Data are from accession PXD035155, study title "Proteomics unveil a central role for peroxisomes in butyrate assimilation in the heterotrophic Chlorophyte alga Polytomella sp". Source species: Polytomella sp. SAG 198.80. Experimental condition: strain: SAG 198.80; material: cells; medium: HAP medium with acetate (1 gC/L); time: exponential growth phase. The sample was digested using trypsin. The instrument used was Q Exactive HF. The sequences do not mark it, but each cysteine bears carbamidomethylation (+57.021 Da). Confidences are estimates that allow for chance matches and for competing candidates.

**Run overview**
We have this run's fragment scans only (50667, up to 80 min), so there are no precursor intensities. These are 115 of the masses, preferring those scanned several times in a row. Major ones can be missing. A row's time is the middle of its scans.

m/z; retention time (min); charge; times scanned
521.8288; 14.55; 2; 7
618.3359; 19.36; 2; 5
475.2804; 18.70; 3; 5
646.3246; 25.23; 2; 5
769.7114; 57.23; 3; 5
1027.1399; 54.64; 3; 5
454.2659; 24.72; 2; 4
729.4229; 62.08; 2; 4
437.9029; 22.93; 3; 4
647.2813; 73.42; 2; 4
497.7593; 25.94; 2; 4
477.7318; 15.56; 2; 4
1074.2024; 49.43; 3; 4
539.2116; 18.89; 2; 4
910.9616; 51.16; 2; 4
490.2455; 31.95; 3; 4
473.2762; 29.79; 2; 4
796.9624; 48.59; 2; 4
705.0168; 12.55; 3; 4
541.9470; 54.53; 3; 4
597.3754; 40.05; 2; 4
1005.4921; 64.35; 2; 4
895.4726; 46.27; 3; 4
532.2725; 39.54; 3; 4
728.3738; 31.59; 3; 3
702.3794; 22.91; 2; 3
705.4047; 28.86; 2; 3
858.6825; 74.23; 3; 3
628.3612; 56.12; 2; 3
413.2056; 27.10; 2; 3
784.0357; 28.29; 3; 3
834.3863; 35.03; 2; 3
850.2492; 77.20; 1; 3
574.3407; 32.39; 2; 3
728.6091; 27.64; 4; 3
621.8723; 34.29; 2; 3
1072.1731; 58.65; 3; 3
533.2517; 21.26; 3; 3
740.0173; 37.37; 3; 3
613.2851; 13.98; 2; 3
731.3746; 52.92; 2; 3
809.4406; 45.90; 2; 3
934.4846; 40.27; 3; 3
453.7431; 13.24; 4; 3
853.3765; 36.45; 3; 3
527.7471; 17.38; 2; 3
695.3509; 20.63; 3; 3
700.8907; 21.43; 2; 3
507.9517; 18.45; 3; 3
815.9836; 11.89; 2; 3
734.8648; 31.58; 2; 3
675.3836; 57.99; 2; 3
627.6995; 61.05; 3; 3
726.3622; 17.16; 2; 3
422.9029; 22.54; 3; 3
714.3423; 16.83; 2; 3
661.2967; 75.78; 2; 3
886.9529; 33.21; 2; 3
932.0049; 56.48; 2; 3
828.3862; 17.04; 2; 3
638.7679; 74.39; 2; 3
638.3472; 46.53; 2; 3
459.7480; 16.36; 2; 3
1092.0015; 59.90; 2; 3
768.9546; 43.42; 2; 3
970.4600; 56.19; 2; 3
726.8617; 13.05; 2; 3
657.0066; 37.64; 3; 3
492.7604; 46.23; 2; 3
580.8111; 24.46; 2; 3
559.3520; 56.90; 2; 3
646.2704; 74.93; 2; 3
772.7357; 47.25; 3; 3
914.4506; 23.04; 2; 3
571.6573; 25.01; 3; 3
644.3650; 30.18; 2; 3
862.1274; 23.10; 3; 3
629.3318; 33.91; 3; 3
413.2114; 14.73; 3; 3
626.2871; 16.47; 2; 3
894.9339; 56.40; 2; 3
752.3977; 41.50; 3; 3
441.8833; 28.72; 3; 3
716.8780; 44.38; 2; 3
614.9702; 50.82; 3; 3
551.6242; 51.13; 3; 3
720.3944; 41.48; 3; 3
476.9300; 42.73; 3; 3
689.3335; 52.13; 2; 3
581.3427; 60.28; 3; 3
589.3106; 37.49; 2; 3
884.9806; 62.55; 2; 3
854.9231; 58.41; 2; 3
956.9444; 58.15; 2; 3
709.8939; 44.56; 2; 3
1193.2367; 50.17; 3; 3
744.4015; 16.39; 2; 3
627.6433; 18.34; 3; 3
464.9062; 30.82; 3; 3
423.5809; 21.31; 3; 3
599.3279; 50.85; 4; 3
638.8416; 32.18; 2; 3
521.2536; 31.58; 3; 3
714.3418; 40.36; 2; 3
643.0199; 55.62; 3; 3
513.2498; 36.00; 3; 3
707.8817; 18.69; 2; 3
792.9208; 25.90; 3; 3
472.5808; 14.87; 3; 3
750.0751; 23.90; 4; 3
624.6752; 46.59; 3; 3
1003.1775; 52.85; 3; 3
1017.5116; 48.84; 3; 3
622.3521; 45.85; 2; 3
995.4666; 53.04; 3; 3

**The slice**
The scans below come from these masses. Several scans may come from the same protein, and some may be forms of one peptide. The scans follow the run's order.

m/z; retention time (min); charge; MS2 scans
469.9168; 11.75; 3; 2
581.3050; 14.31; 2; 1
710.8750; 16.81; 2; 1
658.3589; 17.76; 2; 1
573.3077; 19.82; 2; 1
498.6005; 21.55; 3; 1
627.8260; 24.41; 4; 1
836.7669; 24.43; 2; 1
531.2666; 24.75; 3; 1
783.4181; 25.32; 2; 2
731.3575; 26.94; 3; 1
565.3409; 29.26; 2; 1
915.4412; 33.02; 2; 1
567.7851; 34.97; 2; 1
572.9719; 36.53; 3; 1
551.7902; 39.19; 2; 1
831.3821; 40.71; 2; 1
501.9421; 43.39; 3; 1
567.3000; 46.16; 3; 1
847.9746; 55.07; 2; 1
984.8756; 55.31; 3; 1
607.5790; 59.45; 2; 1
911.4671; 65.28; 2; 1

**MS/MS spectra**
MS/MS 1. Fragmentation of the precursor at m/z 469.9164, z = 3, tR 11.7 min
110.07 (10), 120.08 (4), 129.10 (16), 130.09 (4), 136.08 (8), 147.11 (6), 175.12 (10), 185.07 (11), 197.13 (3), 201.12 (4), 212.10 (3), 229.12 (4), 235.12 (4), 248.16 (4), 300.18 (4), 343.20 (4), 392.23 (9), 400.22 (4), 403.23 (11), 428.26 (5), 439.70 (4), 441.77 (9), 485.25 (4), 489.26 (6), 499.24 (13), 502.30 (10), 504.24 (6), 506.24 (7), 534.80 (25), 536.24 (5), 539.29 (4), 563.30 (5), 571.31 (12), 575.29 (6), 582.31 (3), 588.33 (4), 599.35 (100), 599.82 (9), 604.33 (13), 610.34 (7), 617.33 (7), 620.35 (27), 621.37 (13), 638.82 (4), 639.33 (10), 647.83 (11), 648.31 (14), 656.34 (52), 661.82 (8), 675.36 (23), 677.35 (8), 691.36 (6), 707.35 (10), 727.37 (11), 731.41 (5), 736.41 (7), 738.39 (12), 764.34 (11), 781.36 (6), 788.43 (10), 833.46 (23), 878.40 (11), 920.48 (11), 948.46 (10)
Explained peaks:
y1 175.12
y3 403.23
y4 502.30
y5 599.35
y5^2+ 300.18
y6 736.41
y7 833.46
y8 920.48
b5 575.29
b11^2+ 617.33
H immonium 110.07
Assignment: KVEMSPHPVLDR
Posterior probability: 99%

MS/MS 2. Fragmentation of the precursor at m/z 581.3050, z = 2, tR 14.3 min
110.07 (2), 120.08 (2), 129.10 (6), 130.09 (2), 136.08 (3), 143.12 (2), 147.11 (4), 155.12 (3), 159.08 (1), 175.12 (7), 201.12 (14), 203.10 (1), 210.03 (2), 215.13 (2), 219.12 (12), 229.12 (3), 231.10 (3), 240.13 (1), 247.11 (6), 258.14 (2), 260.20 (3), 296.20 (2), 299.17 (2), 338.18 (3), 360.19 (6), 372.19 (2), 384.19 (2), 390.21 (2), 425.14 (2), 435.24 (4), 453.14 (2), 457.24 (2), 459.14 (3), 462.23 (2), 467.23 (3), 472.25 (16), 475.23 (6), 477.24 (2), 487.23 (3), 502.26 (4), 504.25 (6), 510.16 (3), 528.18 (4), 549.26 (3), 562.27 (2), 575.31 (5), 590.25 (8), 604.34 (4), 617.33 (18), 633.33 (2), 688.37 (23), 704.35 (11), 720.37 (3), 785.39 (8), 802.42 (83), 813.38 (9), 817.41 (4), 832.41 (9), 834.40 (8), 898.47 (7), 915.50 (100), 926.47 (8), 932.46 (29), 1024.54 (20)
Explained peaks:
y1 175.12
y4 390.21
y5 504.25
y6 617.33
y7 688.37
y8 802.42
y9 915.50
b2 247.11
b3 360.19
y5-NH3 487.23
y8-NH3 785.39
y9-NH3 898.47
b3-CH4SO 296.20
a2 219.12
internal INA 299.17
internal LNSG 372.19
Assignment: M[Oxidation]VINALNSGAR
Posterior probability: 99%

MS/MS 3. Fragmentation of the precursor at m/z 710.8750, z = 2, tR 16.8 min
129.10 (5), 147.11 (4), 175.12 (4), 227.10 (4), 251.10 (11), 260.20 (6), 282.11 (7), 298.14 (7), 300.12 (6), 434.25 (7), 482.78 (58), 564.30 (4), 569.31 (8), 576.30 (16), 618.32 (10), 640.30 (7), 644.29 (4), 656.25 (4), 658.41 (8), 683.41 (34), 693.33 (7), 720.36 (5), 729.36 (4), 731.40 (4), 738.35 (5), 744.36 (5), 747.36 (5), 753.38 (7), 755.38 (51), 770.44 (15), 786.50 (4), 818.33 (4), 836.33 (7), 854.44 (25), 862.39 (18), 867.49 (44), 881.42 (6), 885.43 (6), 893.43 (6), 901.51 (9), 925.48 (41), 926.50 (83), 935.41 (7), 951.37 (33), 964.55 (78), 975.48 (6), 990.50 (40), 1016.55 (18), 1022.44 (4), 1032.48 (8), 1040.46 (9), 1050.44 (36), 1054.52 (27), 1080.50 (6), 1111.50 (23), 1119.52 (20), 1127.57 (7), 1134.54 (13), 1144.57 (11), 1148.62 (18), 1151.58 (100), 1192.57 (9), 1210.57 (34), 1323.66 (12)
Explained peaks:
y1 147.11
y7 683.41
y8 770.44
y9 867.49
y9^2+ 434.25
y10 964.55
y10^2+ 482.78
y12 1148.62
y1-H2O 129.10
Assignment: GNTPSPPSPPALASK
Posterior probability: 90%

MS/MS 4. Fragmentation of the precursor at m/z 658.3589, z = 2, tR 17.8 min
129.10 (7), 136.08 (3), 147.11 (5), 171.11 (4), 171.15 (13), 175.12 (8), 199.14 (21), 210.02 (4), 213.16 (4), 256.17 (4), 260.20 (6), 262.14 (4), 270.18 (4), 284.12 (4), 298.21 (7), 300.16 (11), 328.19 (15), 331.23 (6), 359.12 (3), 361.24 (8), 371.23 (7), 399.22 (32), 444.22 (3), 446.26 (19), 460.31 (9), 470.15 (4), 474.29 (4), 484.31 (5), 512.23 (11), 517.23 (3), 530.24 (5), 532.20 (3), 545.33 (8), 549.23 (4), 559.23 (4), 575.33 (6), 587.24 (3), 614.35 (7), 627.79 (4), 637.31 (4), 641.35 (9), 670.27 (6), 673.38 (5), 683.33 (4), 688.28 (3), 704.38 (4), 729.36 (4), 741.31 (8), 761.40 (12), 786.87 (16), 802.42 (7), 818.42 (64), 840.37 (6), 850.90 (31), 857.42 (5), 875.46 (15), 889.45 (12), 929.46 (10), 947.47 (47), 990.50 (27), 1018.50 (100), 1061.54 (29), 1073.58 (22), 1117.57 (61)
Explained peaks:
y1 147.11
y2 260.20
y3 361.24
y4 460.31
y6 704.38
y7 761.40
y8 818.42
y9 947.47
y10 1018.50
y11 1117.57
b2 199.14
b3 298.21
y1-H2O 129.10
y9-H2O 929.46
a2 171.15
internal VA 171.11
internal VVA 270.18
internal VAE 300.16
internal GGED 359.12
internal VVAE 399.22
Assignment: VVVAEGGEDVTIK
Posterior probability: 99%

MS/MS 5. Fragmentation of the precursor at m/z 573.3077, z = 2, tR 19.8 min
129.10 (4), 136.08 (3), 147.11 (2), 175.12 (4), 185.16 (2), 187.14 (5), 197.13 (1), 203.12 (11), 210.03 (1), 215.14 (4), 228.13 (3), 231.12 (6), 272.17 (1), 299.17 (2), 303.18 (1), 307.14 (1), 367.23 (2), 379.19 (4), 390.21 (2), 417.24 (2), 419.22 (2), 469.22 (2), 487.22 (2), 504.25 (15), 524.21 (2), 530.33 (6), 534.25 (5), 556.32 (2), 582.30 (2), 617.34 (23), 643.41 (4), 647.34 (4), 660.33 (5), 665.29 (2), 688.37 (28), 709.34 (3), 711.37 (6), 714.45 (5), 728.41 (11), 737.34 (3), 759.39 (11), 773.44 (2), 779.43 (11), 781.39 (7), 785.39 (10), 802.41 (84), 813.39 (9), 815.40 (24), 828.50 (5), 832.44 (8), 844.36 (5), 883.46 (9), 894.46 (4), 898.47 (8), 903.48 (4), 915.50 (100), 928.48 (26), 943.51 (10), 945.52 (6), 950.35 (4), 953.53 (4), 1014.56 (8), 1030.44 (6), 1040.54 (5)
Relative to scan 2, this peptide measures about 15.99 Da lighter. The peaks in common include scan 2's y1, y4, y5, y6, y7, y8 and y9. Moved by the same mass: that scan's b2 to 231.12.
Explained peaks:
y1 175.12
y3 303.18
y4 390.21
y5 504.25
y6 617.34
y7 688.37
y8 802.41
y9 915.50
y10 1014.56
b2 231.12
y8-NH3 785.39
y9-NH3 898.47
a2 203.12
internal IN 228.13
internal INA 299.17
Assignment: MVINALNSGAR
Posterior probability: 99%

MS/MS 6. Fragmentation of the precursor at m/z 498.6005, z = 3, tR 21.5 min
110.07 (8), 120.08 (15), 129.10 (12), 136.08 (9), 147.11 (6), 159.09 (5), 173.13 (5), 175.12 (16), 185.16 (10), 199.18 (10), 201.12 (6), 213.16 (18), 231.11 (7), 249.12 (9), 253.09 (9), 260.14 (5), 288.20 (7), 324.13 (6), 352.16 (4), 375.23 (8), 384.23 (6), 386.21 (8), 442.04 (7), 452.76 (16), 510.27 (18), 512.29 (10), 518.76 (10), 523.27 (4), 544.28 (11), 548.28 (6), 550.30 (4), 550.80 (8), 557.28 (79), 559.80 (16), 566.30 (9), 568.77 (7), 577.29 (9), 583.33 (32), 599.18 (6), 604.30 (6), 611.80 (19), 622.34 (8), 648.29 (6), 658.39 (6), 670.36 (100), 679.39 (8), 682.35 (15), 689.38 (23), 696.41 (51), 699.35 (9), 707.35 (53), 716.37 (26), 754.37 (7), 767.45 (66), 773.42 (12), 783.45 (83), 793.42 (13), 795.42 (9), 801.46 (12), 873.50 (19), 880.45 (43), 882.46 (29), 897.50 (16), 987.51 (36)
Explained peaks:
y1 175.12
y2 288.20
y3 375.23
y4 512.29
y5 583.33
y6 696.41
y7 767.45
y7^2+ 384.23
y8^2+ 452.76
y9^2+ 510.27
y10^2+ 559.80
y5-NH3 566.30
y6-NH3 679.39
y10-H2O^2+ 550.80
a2 249.12
internal DHA 324.13
internal VDH 352.16
H immonium 110.07
F immonium 120.08
Assignment: EFVVDHALAHSLR
Posterior probability: 99%
Likely co-fragmented peptide: VLILGGGPNR (2+, m/z 498.30): b2 213.16, y3 386.21, y6 557.28, y7 670.36, y8 783.45

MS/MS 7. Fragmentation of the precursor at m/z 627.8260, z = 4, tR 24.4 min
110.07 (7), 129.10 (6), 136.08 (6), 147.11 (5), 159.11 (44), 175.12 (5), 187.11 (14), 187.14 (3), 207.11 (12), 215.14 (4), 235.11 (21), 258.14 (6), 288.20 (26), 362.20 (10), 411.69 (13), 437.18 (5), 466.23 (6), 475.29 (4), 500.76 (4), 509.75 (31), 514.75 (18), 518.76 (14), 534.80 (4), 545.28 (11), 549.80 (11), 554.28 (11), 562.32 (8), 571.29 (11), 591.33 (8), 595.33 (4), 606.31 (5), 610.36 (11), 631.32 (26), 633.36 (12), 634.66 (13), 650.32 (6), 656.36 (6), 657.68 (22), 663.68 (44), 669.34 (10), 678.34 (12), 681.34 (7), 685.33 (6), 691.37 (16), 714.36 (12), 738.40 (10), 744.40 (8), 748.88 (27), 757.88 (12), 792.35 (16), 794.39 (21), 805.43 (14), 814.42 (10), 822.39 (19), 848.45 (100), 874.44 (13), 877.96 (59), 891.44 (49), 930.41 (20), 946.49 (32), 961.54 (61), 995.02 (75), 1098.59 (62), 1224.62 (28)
Explained peaks:
y1 147.11
y3 362.20
y4 475.29
y5 562.32
y6 633.36
y8 848.45
y9 961.54
y10 1098.59
y10^2+ 549.80
y12^2+ 656.36
y16^2+ 877.96
y17^2+ 946.49
y17^3+ 631.32
y18^2+ 995.02
y18^3+ 663.68
b2 187.11
b3 258.14
b15^3+ 554.28
b16^2+ 874.44
y1-H2O 129.10
y7-NH3 744.40
a2 159.11
internal PHSD 437.18
H immonium 110.07
Y immonium 136.08
Assignment: SVAYVPHSDQLNVHISQASLSQK
Posterior probability: 99%

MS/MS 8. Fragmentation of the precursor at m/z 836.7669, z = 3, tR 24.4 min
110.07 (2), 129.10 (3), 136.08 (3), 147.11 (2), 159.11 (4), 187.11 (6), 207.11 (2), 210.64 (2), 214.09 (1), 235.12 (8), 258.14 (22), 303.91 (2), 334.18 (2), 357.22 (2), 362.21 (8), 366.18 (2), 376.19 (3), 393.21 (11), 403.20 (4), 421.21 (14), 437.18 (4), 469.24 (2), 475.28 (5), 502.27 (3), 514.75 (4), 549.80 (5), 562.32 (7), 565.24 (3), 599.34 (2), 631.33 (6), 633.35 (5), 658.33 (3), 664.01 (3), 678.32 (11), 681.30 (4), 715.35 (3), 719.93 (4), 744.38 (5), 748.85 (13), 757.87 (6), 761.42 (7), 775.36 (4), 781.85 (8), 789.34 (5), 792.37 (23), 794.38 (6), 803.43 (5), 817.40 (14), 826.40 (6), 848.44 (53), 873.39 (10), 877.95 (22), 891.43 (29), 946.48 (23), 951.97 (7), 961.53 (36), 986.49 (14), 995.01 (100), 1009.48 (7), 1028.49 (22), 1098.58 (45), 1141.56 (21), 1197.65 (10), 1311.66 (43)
The same neutral mass as scan 7, at another charge and at about the same time. Recurring here: scan 7's y6, y8, y9, y10, y10^2+, y16^2+, y17^2+ and y18^2+.
Explained peaks:
y1 147.11
y3 362.21
y4 475.28
y5 562.32
y6 633.35
y7 761.42
y8 848.44
y9 961.53
y10 1098.58
y10^2+ 549.80
y11 1197.65
y11^2+ 599.34
y16^2+ 877.95
y17^2+ 946.48
y18^2+ 995.01
b2 187.11
b3 258.14
b4 421.21
y1-H2O 129.10
y7-NH3 744.38
y18-NH3^2+ 986.49
b4-H2O 403.20
b5-H2O 502.27
a2 159.11
a4 393.21
internal VAY 334.18
internal PHSD 437.18
internal PHSDQ 565.24
internal PHSDQL 678.32
H immonium 110.07
Y immonium 136.08
Assignment: SVAYVPHSDQLNVHISQASLSQK
Posterior probability: 99%

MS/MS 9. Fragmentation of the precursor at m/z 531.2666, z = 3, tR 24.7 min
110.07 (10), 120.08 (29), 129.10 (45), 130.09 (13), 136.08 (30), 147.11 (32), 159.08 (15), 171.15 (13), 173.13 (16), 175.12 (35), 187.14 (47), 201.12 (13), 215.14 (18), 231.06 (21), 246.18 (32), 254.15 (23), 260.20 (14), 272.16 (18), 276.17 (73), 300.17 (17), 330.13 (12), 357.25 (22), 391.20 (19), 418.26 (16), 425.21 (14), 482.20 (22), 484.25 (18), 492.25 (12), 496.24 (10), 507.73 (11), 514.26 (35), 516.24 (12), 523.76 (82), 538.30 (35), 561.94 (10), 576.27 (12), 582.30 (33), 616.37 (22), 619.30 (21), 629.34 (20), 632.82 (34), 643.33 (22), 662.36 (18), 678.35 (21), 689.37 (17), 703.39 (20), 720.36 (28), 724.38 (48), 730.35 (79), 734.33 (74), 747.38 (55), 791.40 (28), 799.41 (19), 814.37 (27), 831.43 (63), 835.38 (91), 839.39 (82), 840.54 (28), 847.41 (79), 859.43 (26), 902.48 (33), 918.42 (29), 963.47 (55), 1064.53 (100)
Explained peaks:
y1 147.11
y2 246.18
y4 492.25
y6 720.36
y7 835.38
y8 963.47
y9 1064.53
y10^2+ 582.30
b2 231.06
b3 330.13
y1-H2O 129.10
y1-NH3 130.09
y9-H2O^2+ 523.76
y13-NH3^2+ 730.35
Assignment: DDVVVTKDDLMDVK
Posterior probability: 99%

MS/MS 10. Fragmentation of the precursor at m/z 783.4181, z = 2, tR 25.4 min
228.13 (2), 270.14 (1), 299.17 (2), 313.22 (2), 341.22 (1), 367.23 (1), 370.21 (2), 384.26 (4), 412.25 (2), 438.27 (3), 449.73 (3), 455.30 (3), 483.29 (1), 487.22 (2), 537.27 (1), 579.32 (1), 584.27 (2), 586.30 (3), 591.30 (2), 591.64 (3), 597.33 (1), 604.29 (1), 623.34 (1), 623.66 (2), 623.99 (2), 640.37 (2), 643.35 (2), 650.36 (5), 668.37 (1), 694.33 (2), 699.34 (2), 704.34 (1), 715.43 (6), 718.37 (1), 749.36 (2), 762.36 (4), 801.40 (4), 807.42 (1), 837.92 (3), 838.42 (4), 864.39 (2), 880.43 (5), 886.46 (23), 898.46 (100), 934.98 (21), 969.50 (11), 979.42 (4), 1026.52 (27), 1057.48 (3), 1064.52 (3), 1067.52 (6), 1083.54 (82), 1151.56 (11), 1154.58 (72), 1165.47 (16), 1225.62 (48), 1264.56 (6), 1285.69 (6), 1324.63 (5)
Explained peaks:
y6 704.34
y7 801.40
y8 898.46
y8^2+ 449.73
y9 969.50
y10 1026.52
y11 1083.54
y12 1154.58
y13 1225.62
b3 228.13
b4 341.22
b5 412.25
b6 483.29
b8 597.33
b9 668.37
b8-H2O 579.32
b9-H2O 650.36
a4 313.22
a5 384.26
a6 455.30
a9 640.37
Assignment: GLGLAAGGAPPSEEALR
Posterior probability: 99%

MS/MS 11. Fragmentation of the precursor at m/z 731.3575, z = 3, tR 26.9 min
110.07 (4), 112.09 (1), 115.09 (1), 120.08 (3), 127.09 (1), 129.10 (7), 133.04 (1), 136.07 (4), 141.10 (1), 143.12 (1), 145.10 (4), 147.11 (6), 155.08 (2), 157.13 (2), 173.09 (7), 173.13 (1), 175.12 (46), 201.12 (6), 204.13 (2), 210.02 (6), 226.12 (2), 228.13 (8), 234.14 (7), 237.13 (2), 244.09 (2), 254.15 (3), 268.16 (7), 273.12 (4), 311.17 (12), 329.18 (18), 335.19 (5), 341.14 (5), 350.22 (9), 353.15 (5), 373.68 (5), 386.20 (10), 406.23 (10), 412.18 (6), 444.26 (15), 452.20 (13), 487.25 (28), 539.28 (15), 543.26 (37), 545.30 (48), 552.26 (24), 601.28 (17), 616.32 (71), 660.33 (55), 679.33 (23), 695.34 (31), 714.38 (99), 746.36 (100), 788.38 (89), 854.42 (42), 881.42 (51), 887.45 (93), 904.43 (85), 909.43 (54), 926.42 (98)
Explained peaks:
y1 175.12
y4 444.26
y5 545.30
y6 660.33
y7 788.38
y8 887.45
b3 350.22
b7 854.42
H immonium 110.07
R-NH3 immonium 112.09
F immonium 120.08
Assignment: VLHVEFEM[Oxidation]DSVVQDTPATR isolated at M+3
Posterior probability: 90%

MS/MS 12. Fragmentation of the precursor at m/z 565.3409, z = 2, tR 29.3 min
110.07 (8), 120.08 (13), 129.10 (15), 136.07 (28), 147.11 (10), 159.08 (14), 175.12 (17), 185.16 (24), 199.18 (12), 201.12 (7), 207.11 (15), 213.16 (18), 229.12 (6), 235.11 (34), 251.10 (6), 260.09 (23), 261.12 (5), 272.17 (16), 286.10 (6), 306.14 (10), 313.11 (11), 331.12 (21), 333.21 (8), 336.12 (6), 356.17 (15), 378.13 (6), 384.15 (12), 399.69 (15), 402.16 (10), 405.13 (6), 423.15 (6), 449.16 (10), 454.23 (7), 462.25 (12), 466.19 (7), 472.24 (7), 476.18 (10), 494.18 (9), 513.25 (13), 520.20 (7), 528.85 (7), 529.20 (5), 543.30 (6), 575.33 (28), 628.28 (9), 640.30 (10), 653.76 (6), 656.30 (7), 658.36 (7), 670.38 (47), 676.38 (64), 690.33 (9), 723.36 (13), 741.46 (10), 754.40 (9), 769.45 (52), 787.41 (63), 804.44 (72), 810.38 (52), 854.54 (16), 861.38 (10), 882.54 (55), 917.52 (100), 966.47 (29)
Explained peaks: no assignments
Assignment: no peptide assigned

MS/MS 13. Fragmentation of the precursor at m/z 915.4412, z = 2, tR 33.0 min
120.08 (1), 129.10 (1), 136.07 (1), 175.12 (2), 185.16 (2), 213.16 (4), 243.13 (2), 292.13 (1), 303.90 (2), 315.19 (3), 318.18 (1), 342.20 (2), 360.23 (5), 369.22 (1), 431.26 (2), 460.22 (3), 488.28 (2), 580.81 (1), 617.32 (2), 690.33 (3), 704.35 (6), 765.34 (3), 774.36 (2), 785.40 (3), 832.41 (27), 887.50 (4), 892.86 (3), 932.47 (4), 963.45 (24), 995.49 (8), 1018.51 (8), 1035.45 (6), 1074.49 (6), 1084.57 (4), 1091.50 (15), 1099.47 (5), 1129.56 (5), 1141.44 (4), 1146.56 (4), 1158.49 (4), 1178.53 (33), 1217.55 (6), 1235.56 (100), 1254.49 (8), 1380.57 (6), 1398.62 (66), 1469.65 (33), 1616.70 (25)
Explained peaks:
y1 175.12
y4 488.28
y5 617.32
y6 704.35
y8 832.41
y9 963.45
y10 1091.50
y11 1178.53
y12 1235.56
y13 1398.62
y14 1469.65
b2 213.16
b3 360.23
b4 431.26
y10-NH3 1074.49
y12-H2O 1217.55
a2 185.16
internal EI 243.13
internal AYG 292.13
internal VFA 318.18
F immonium 120.08
Y immonium 136.07
Assignment: IVFAYGSQMGASEEIAR isolated at M+1
Posterior probability: 99%

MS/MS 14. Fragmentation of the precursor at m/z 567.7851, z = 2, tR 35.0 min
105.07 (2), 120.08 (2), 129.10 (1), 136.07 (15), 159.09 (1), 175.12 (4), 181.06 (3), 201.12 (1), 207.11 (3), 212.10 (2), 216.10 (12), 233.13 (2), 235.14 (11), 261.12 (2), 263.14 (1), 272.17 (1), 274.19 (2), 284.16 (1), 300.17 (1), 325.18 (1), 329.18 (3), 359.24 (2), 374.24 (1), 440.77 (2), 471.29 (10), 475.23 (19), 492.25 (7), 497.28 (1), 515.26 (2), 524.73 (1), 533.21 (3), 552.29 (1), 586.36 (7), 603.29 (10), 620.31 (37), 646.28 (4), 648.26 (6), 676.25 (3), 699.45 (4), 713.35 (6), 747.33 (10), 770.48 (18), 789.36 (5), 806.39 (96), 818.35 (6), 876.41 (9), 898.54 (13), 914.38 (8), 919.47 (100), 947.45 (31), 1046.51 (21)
Explained peaks:
y1 175.12
y2 274.19
y3 492.25
y4 620.31
y5 806.39
y6 919.47
b2 216.10
b3 329.18
b4 515.26
y3-NH3 475.23
y4-NH3 603.29
y5-NH3 789.36
internal LW-CO 272.17
internal LW 300.17
internal WQW[Dioxidation] 533.21
W immonium 159.09
Assignment: SQLWQW[Dioxidation]VR
Posterior probability: 90%

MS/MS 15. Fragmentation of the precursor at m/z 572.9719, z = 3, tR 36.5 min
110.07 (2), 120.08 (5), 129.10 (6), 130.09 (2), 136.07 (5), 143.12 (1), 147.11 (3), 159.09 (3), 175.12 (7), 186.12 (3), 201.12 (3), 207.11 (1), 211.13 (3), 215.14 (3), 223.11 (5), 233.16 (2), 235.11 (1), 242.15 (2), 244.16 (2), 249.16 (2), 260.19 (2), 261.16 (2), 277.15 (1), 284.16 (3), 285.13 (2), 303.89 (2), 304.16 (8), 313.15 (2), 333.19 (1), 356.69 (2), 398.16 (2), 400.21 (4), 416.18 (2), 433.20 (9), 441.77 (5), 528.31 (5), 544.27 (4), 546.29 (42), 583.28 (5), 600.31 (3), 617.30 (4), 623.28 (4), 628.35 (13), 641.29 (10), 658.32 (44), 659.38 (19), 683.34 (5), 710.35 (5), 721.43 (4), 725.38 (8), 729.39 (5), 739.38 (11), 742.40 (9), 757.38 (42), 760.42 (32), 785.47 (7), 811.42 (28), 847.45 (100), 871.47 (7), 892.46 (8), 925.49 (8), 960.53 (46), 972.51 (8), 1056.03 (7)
Explained peaks: no assignments
Assignment: unassigned

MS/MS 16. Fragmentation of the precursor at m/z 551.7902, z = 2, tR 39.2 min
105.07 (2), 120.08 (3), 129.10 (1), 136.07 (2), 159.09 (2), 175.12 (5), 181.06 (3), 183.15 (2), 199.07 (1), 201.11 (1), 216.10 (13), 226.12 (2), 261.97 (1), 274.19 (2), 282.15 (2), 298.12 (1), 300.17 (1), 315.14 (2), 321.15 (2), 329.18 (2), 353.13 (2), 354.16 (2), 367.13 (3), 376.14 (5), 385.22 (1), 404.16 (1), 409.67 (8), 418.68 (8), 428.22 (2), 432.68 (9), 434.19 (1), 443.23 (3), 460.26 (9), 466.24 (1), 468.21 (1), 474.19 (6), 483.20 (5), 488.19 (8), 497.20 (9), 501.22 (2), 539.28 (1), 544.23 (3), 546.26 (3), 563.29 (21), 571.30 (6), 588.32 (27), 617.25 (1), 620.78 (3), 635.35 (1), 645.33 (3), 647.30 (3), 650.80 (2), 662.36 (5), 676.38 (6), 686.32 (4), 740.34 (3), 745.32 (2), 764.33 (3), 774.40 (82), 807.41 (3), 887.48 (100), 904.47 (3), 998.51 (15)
Compared with scan 14, the neutral mass is about 31.99 Da lighter. The peaks in common include scan 14's b2, b3, y1 and y2. Shifted by that mass: that scan's y3 to 460.26, y4 to 588.32, y5 to 774.40, y6 to 887.48.
Explained peaks:
y1 175.12
y2 274.19
y3 460.26
y4 588.32
y5 774.40
y6 887.48
b2 216.10
b3 329.18
y3-NH3 443.23
y4-NH3 571.30
y7-NH3 998.51
b2-NH3 199.07
internal LW 300.17
internal WQ 315.14
internal QLW 428.22
internal WQW 501.22
W immonium 159.09
Assignment: SQLWQWVR
Posterior probability: 99%

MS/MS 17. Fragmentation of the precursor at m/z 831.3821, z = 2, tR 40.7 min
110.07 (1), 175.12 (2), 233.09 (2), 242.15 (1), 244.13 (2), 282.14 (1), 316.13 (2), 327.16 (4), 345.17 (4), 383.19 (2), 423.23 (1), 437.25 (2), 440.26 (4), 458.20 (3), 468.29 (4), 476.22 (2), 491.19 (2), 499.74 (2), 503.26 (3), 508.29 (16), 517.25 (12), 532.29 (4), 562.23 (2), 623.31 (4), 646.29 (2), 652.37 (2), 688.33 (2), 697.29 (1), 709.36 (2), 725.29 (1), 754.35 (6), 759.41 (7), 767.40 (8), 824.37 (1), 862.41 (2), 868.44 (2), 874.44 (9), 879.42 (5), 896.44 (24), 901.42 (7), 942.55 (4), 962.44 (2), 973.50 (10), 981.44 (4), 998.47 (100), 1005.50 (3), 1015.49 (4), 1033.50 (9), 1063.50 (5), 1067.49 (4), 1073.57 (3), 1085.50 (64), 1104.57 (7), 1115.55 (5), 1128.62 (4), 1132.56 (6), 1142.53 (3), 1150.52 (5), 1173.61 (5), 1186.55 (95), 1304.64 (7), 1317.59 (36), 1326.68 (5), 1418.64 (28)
Explained peaks:
y1 175.12
y3 437.25
y4 508.29
y5 623.31
y6 754.35
y7 901.42
y8 998.47
y8^2+ 499.74
y9 1085.50
y10 1186.55
b3 242.15
y8-NH3 981.44
y9-H2O 1067.49
b5-H2O 458.20
b7-H2O 646.29
internal PFMD 491.19
internal PFMDA 562.23
internal PFMDAY 725.29
Assignment: AAVSM[Oxidation]TSPFMDAYVR
Posterior probability: 99%

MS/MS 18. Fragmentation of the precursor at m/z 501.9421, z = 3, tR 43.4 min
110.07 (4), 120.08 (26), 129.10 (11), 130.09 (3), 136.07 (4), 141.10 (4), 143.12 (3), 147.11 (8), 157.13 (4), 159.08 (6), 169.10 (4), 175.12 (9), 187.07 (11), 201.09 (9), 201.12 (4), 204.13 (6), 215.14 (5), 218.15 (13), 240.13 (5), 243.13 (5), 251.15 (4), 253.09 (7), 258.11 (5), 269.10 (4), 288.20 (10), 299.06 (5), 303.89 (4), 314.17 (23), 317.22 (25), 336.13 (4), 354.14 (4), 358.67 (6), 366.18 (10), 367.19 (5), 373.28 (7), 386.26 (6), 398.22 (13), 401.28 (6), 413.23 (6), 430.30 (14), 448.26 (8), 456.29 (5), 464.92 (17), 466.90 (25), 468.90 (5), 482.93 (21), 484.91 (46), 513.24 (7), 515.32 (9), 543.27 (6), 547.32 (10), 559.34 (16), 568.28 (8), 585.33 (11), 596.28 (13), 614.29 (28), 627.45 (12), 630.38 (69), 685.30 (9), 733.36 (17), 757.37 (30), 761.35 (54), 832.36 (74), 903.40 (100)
Explained peaks:
y1 147.11
y2 218.15
y3 317.22
y4 430.30
y5 559.34
y6 630.38
b3 398.22
b4 513.24
b5 614.29
b6 761.35
y1-H2O 129.10
y1-NH3 130.09
y2-NH3 201.12
b5-H2O 596.28
a6 733.36
internal LAE 314.17
internal HDT-H2O 336.13
internal HDT 354.14
internal LHD 366.18
internal AEIV 413.23
H immonium 110.07
F immonium 120.08
Assignment: FLHDTFLAEIVAK
Posterior probability: 99%

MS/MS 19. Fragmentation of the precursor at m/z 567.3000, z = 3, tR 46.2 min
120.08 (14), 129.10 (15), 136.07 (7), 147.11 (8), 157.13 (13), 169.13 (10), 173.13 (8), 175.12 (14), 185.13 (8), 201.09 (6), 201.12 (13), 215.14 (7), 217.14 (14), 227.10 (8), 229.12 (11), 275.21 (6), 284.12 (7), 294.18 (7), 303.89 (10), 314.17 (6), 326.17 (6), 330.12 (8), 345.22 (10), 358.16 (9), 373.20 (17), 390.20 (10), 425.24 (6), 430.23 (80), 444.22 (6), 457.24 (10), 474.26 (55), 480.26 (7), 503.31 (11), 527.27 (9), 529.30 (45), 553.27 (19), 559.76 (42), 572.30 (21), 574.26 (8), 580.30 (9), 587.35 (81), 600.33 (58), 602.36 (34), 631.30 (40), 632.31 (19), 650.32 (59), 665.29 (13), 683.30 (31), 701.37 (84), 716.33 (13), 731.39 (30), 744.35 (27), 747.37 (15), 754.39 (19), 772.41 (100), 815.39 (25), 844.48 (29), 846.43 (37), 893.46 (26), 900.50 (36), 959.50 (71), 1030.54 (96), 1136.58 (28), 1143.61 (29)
Explained peaks:
y1 147.11
y3 373.20
y4 430.23
y5 529.30
y6 600.33
y7 701.37
y8 772.41
b5 574.26
b7 744.35
b8 815.39
y1-H2O 129.10
y8-H2O 754.39
a2 217.14
internal GPE 284.12
internal AEE 330.12
internal EEV 358.16
Assignment: LMAEEVAALATAVGPEK
Posterior probability: 99%

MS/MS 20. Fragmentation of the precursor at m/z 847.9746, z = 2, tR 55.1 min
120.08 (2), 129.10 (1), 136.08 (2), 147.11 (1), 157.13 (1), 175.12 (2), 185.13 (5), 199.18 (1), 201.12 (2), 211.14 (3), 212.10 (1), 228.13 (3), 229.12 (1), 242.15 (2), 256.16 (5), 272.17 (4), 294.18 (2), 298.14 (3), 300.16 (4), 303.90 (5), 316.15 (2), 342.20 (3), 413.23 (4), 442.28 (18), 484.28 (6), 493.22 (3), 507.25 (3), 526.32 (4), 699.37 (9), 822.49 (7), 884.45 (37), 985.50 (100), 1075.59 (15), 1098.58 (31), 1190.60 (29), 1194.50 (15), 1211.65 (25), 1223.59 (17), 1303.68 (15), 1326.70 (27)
Explained peaks:
y1 175.12
y2 272.17
y4 442.28
y7 699.37
y9 884.45
y10 985.50
y11 1098.58
y13 1326.70
b2 185.13
b3 256.16
b5 484.28
a2 157.13
internal LD-CO 201.12
internal LP 211.14
internal LD 229.12
internal ALD 300.16
internal ALDL 413.23
Assignment: LAALDLLTNAAADGLPR
Posterior probability: 99%

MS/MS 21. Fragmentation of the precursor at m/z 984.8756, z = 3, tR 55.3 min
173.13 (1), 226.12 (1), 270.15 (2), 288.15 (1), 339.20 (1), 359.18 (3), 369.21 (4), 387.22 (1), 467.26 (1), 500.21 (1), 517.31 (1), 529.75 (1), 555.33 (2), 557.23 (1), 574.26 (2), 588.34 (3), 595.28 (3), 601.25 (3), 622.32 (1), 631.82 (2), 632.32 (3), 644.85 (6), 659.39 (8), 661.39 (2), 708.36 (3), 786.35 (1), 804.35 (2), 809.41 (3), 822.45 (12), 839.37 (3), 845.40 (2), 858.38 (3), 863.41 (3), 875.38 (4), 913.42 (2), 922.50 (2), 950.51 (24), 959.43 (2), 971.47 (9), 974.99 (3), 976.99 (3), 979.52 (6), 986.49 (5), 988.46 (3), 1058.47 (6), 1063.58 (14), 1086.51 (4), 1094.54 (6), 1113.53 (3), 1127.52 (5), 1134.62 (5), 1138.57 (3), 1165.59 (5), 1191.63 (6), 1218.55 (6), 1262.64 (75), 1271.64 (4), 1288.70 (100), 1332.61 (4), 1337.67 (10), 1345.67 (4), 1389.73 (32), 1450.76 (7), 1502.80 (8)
Explained peaks:
y4 517.31
y5 588.34
y6 659.39
y7 822.45
y8 950.51
y9 1063.58
y10 1134.62
y11 1191.63
y12 1288.70
y12^2+ 644.85
y13 1389.73
y14 1502.80
b3 288.15
b4 387.22
b15 1450.76
b3-H2O 270.15
b4-H2O 369.21
a2 173.13
internal PGA 226.12
internal PGAL 339.20
internal PGALQ 467.26
Assignment: SISVLGSVIGAHSEILTPGALQYAATLQR
Posterior probability: 90%

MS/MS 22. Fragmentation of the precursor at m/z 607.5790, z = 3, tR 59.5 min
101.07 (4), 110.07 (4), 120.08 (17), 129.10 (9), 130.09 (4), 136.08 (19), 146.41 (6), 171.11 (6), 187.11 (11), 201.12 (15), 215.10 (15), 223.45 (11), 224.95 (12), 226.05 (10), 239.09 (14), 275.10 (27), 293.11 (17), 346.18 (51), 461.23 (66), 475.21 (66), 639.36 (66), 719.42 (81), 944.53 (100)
Explained peaks: no assignments
Assignment: no confident match

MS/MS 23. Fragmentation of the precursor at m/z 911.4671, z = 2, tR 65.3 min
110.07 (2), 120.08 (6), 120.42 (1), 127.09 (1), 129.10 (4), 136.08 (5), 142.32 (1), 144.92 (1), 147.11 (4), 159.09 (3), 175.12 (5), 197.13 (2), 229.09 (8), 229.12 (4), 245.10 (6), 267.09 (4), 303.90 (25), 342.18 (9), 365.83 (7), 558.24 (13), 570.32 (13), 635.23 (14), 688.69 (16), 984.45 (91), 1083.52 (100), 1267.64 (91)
Explained peaks:
y1 175.12
y7 984.45
y8 1083.52
y10 1267.64
b2 229.09
b3 342.18
Y immonium 136.08
W immonium 159.09
Assignment: NNLNVALVYMESWLR
Posterior probability: 90%

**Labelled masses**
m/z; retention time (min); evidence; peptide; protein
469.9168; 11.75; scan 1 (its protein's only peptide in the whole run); KVEMSPHPVLDR; SERRATE/Ars2 N-terminal domain-containing protein (A0A7S0VEU5) (rests on one peptide)
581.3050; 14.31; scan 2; M[Oxidation]VINALNSGAR; malate synthase (A0A7S0V1W2)
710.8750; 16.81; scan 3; GNTPSPPSPPALASK; malate synthase (A0A7S0V1W2)
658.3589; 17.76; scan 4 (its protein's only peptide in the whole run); VVVAEGGEDVTIK; Protein-serine/threonine kinase (A0A7S0V6I7) (rests on one peptide)
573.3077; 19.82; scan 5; MVINALNSGAR; malate synthase (A0A7S0V1W2)
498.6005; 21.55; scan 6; EFVVDHALAHSLR; SEC63 domain-containing protein (A0A7S0VCB6)
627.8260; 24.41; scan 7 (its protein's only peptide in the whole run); SVAYVPHSDQLNVHISQASLSQK; Nucleoplasmin-like domain-containing protein (A0A7S0UVZ9) (rests on one peptide)
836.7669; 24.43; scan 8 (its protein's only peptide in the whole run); SVAYVPHSDQLNVHISQASLSQK; Nucleoplasmin-like domain-containing protein (A0A7S0UVZ9) (rests on one peptide)
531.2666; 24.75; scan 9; DDVVVTKDDLMDVK; malate synthase (A0A7S0V1W2)
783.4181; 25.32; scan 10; GLGLAAGGAPPSEEALR; malate synthase (A0A7S0V1W2)
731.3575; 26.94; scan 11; VLHVEFEM[Oxidation]DSVVQDTPATR isolated at M+3; Methionine synthase reductase (A0A7S0VE18)
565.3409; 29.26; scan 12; unknown; -
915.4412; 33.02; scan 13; IVFAYGSQMGASEEIAR isolated at M+1; Methionine synthase reductase (A0A7S0VE18)
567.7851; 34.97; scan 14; SQLWQW[Dioxidation]VR; malate synthase (A0A7S0V1W2)
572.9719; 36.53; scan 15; unknown; -
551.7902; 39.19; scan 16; SQLWQWVR; malate synthase (A0A7S0V1W2)
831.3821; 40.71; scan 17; AAVSM[Oxidation]TSPFMDAYVR; malate synthase (A0A7S0V1W2)
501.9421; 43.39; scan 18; FLHDTFLAEIVAK; SEC63 domain-containing protein (A0A7S0VCB6)
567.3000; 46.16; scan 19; LMAEEVAALATAVGPEK; malate synthase (A0A7S0V1W2)
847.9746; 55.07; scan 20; LAALDLLTNAAADGLPR; SEC63 domain-containing protein (A0A7S0VCB6)
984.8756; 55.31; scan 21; SISVLGSVIGAHSEILTPGALQYAATLQR; malate synthase (A0A7S0V1W2)
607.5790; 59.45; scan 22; unknown; -
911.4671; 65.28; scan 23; NNLNVALVYMESWLR; malate synthase (A0A7S0V1W2)

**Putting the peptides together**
- Scans 2, 3, 5, 9, 10, 14, 16, 17, 19, 21 and 23: 9 peptides of malate synthase (PPAR00522_LOCUS13351, A0A7S0V1W2, Polytomella parva). These scans cover residues 5-33, 98-108, 154-168, 319-333, 415-460, 482-489 and 508-524 of its 562 residues.
- Scans 6, 18 and 20: 3 peptides of SEC63 domain-containing protein (PPAR00522_LOCUS18188, A0A7S0VCB6, Polytomella parva). These scans cover residues 20-36, 96-108 and 227-239 of its 539 residues.
- Scans 11 and 13: 2 peptides of Methionine synthase reductase (PPAR00522_LOCUS17161, A0A7S0VE18, Polytomella parva). These scans cover residues 102-118 and 454-472 of its 894 residues.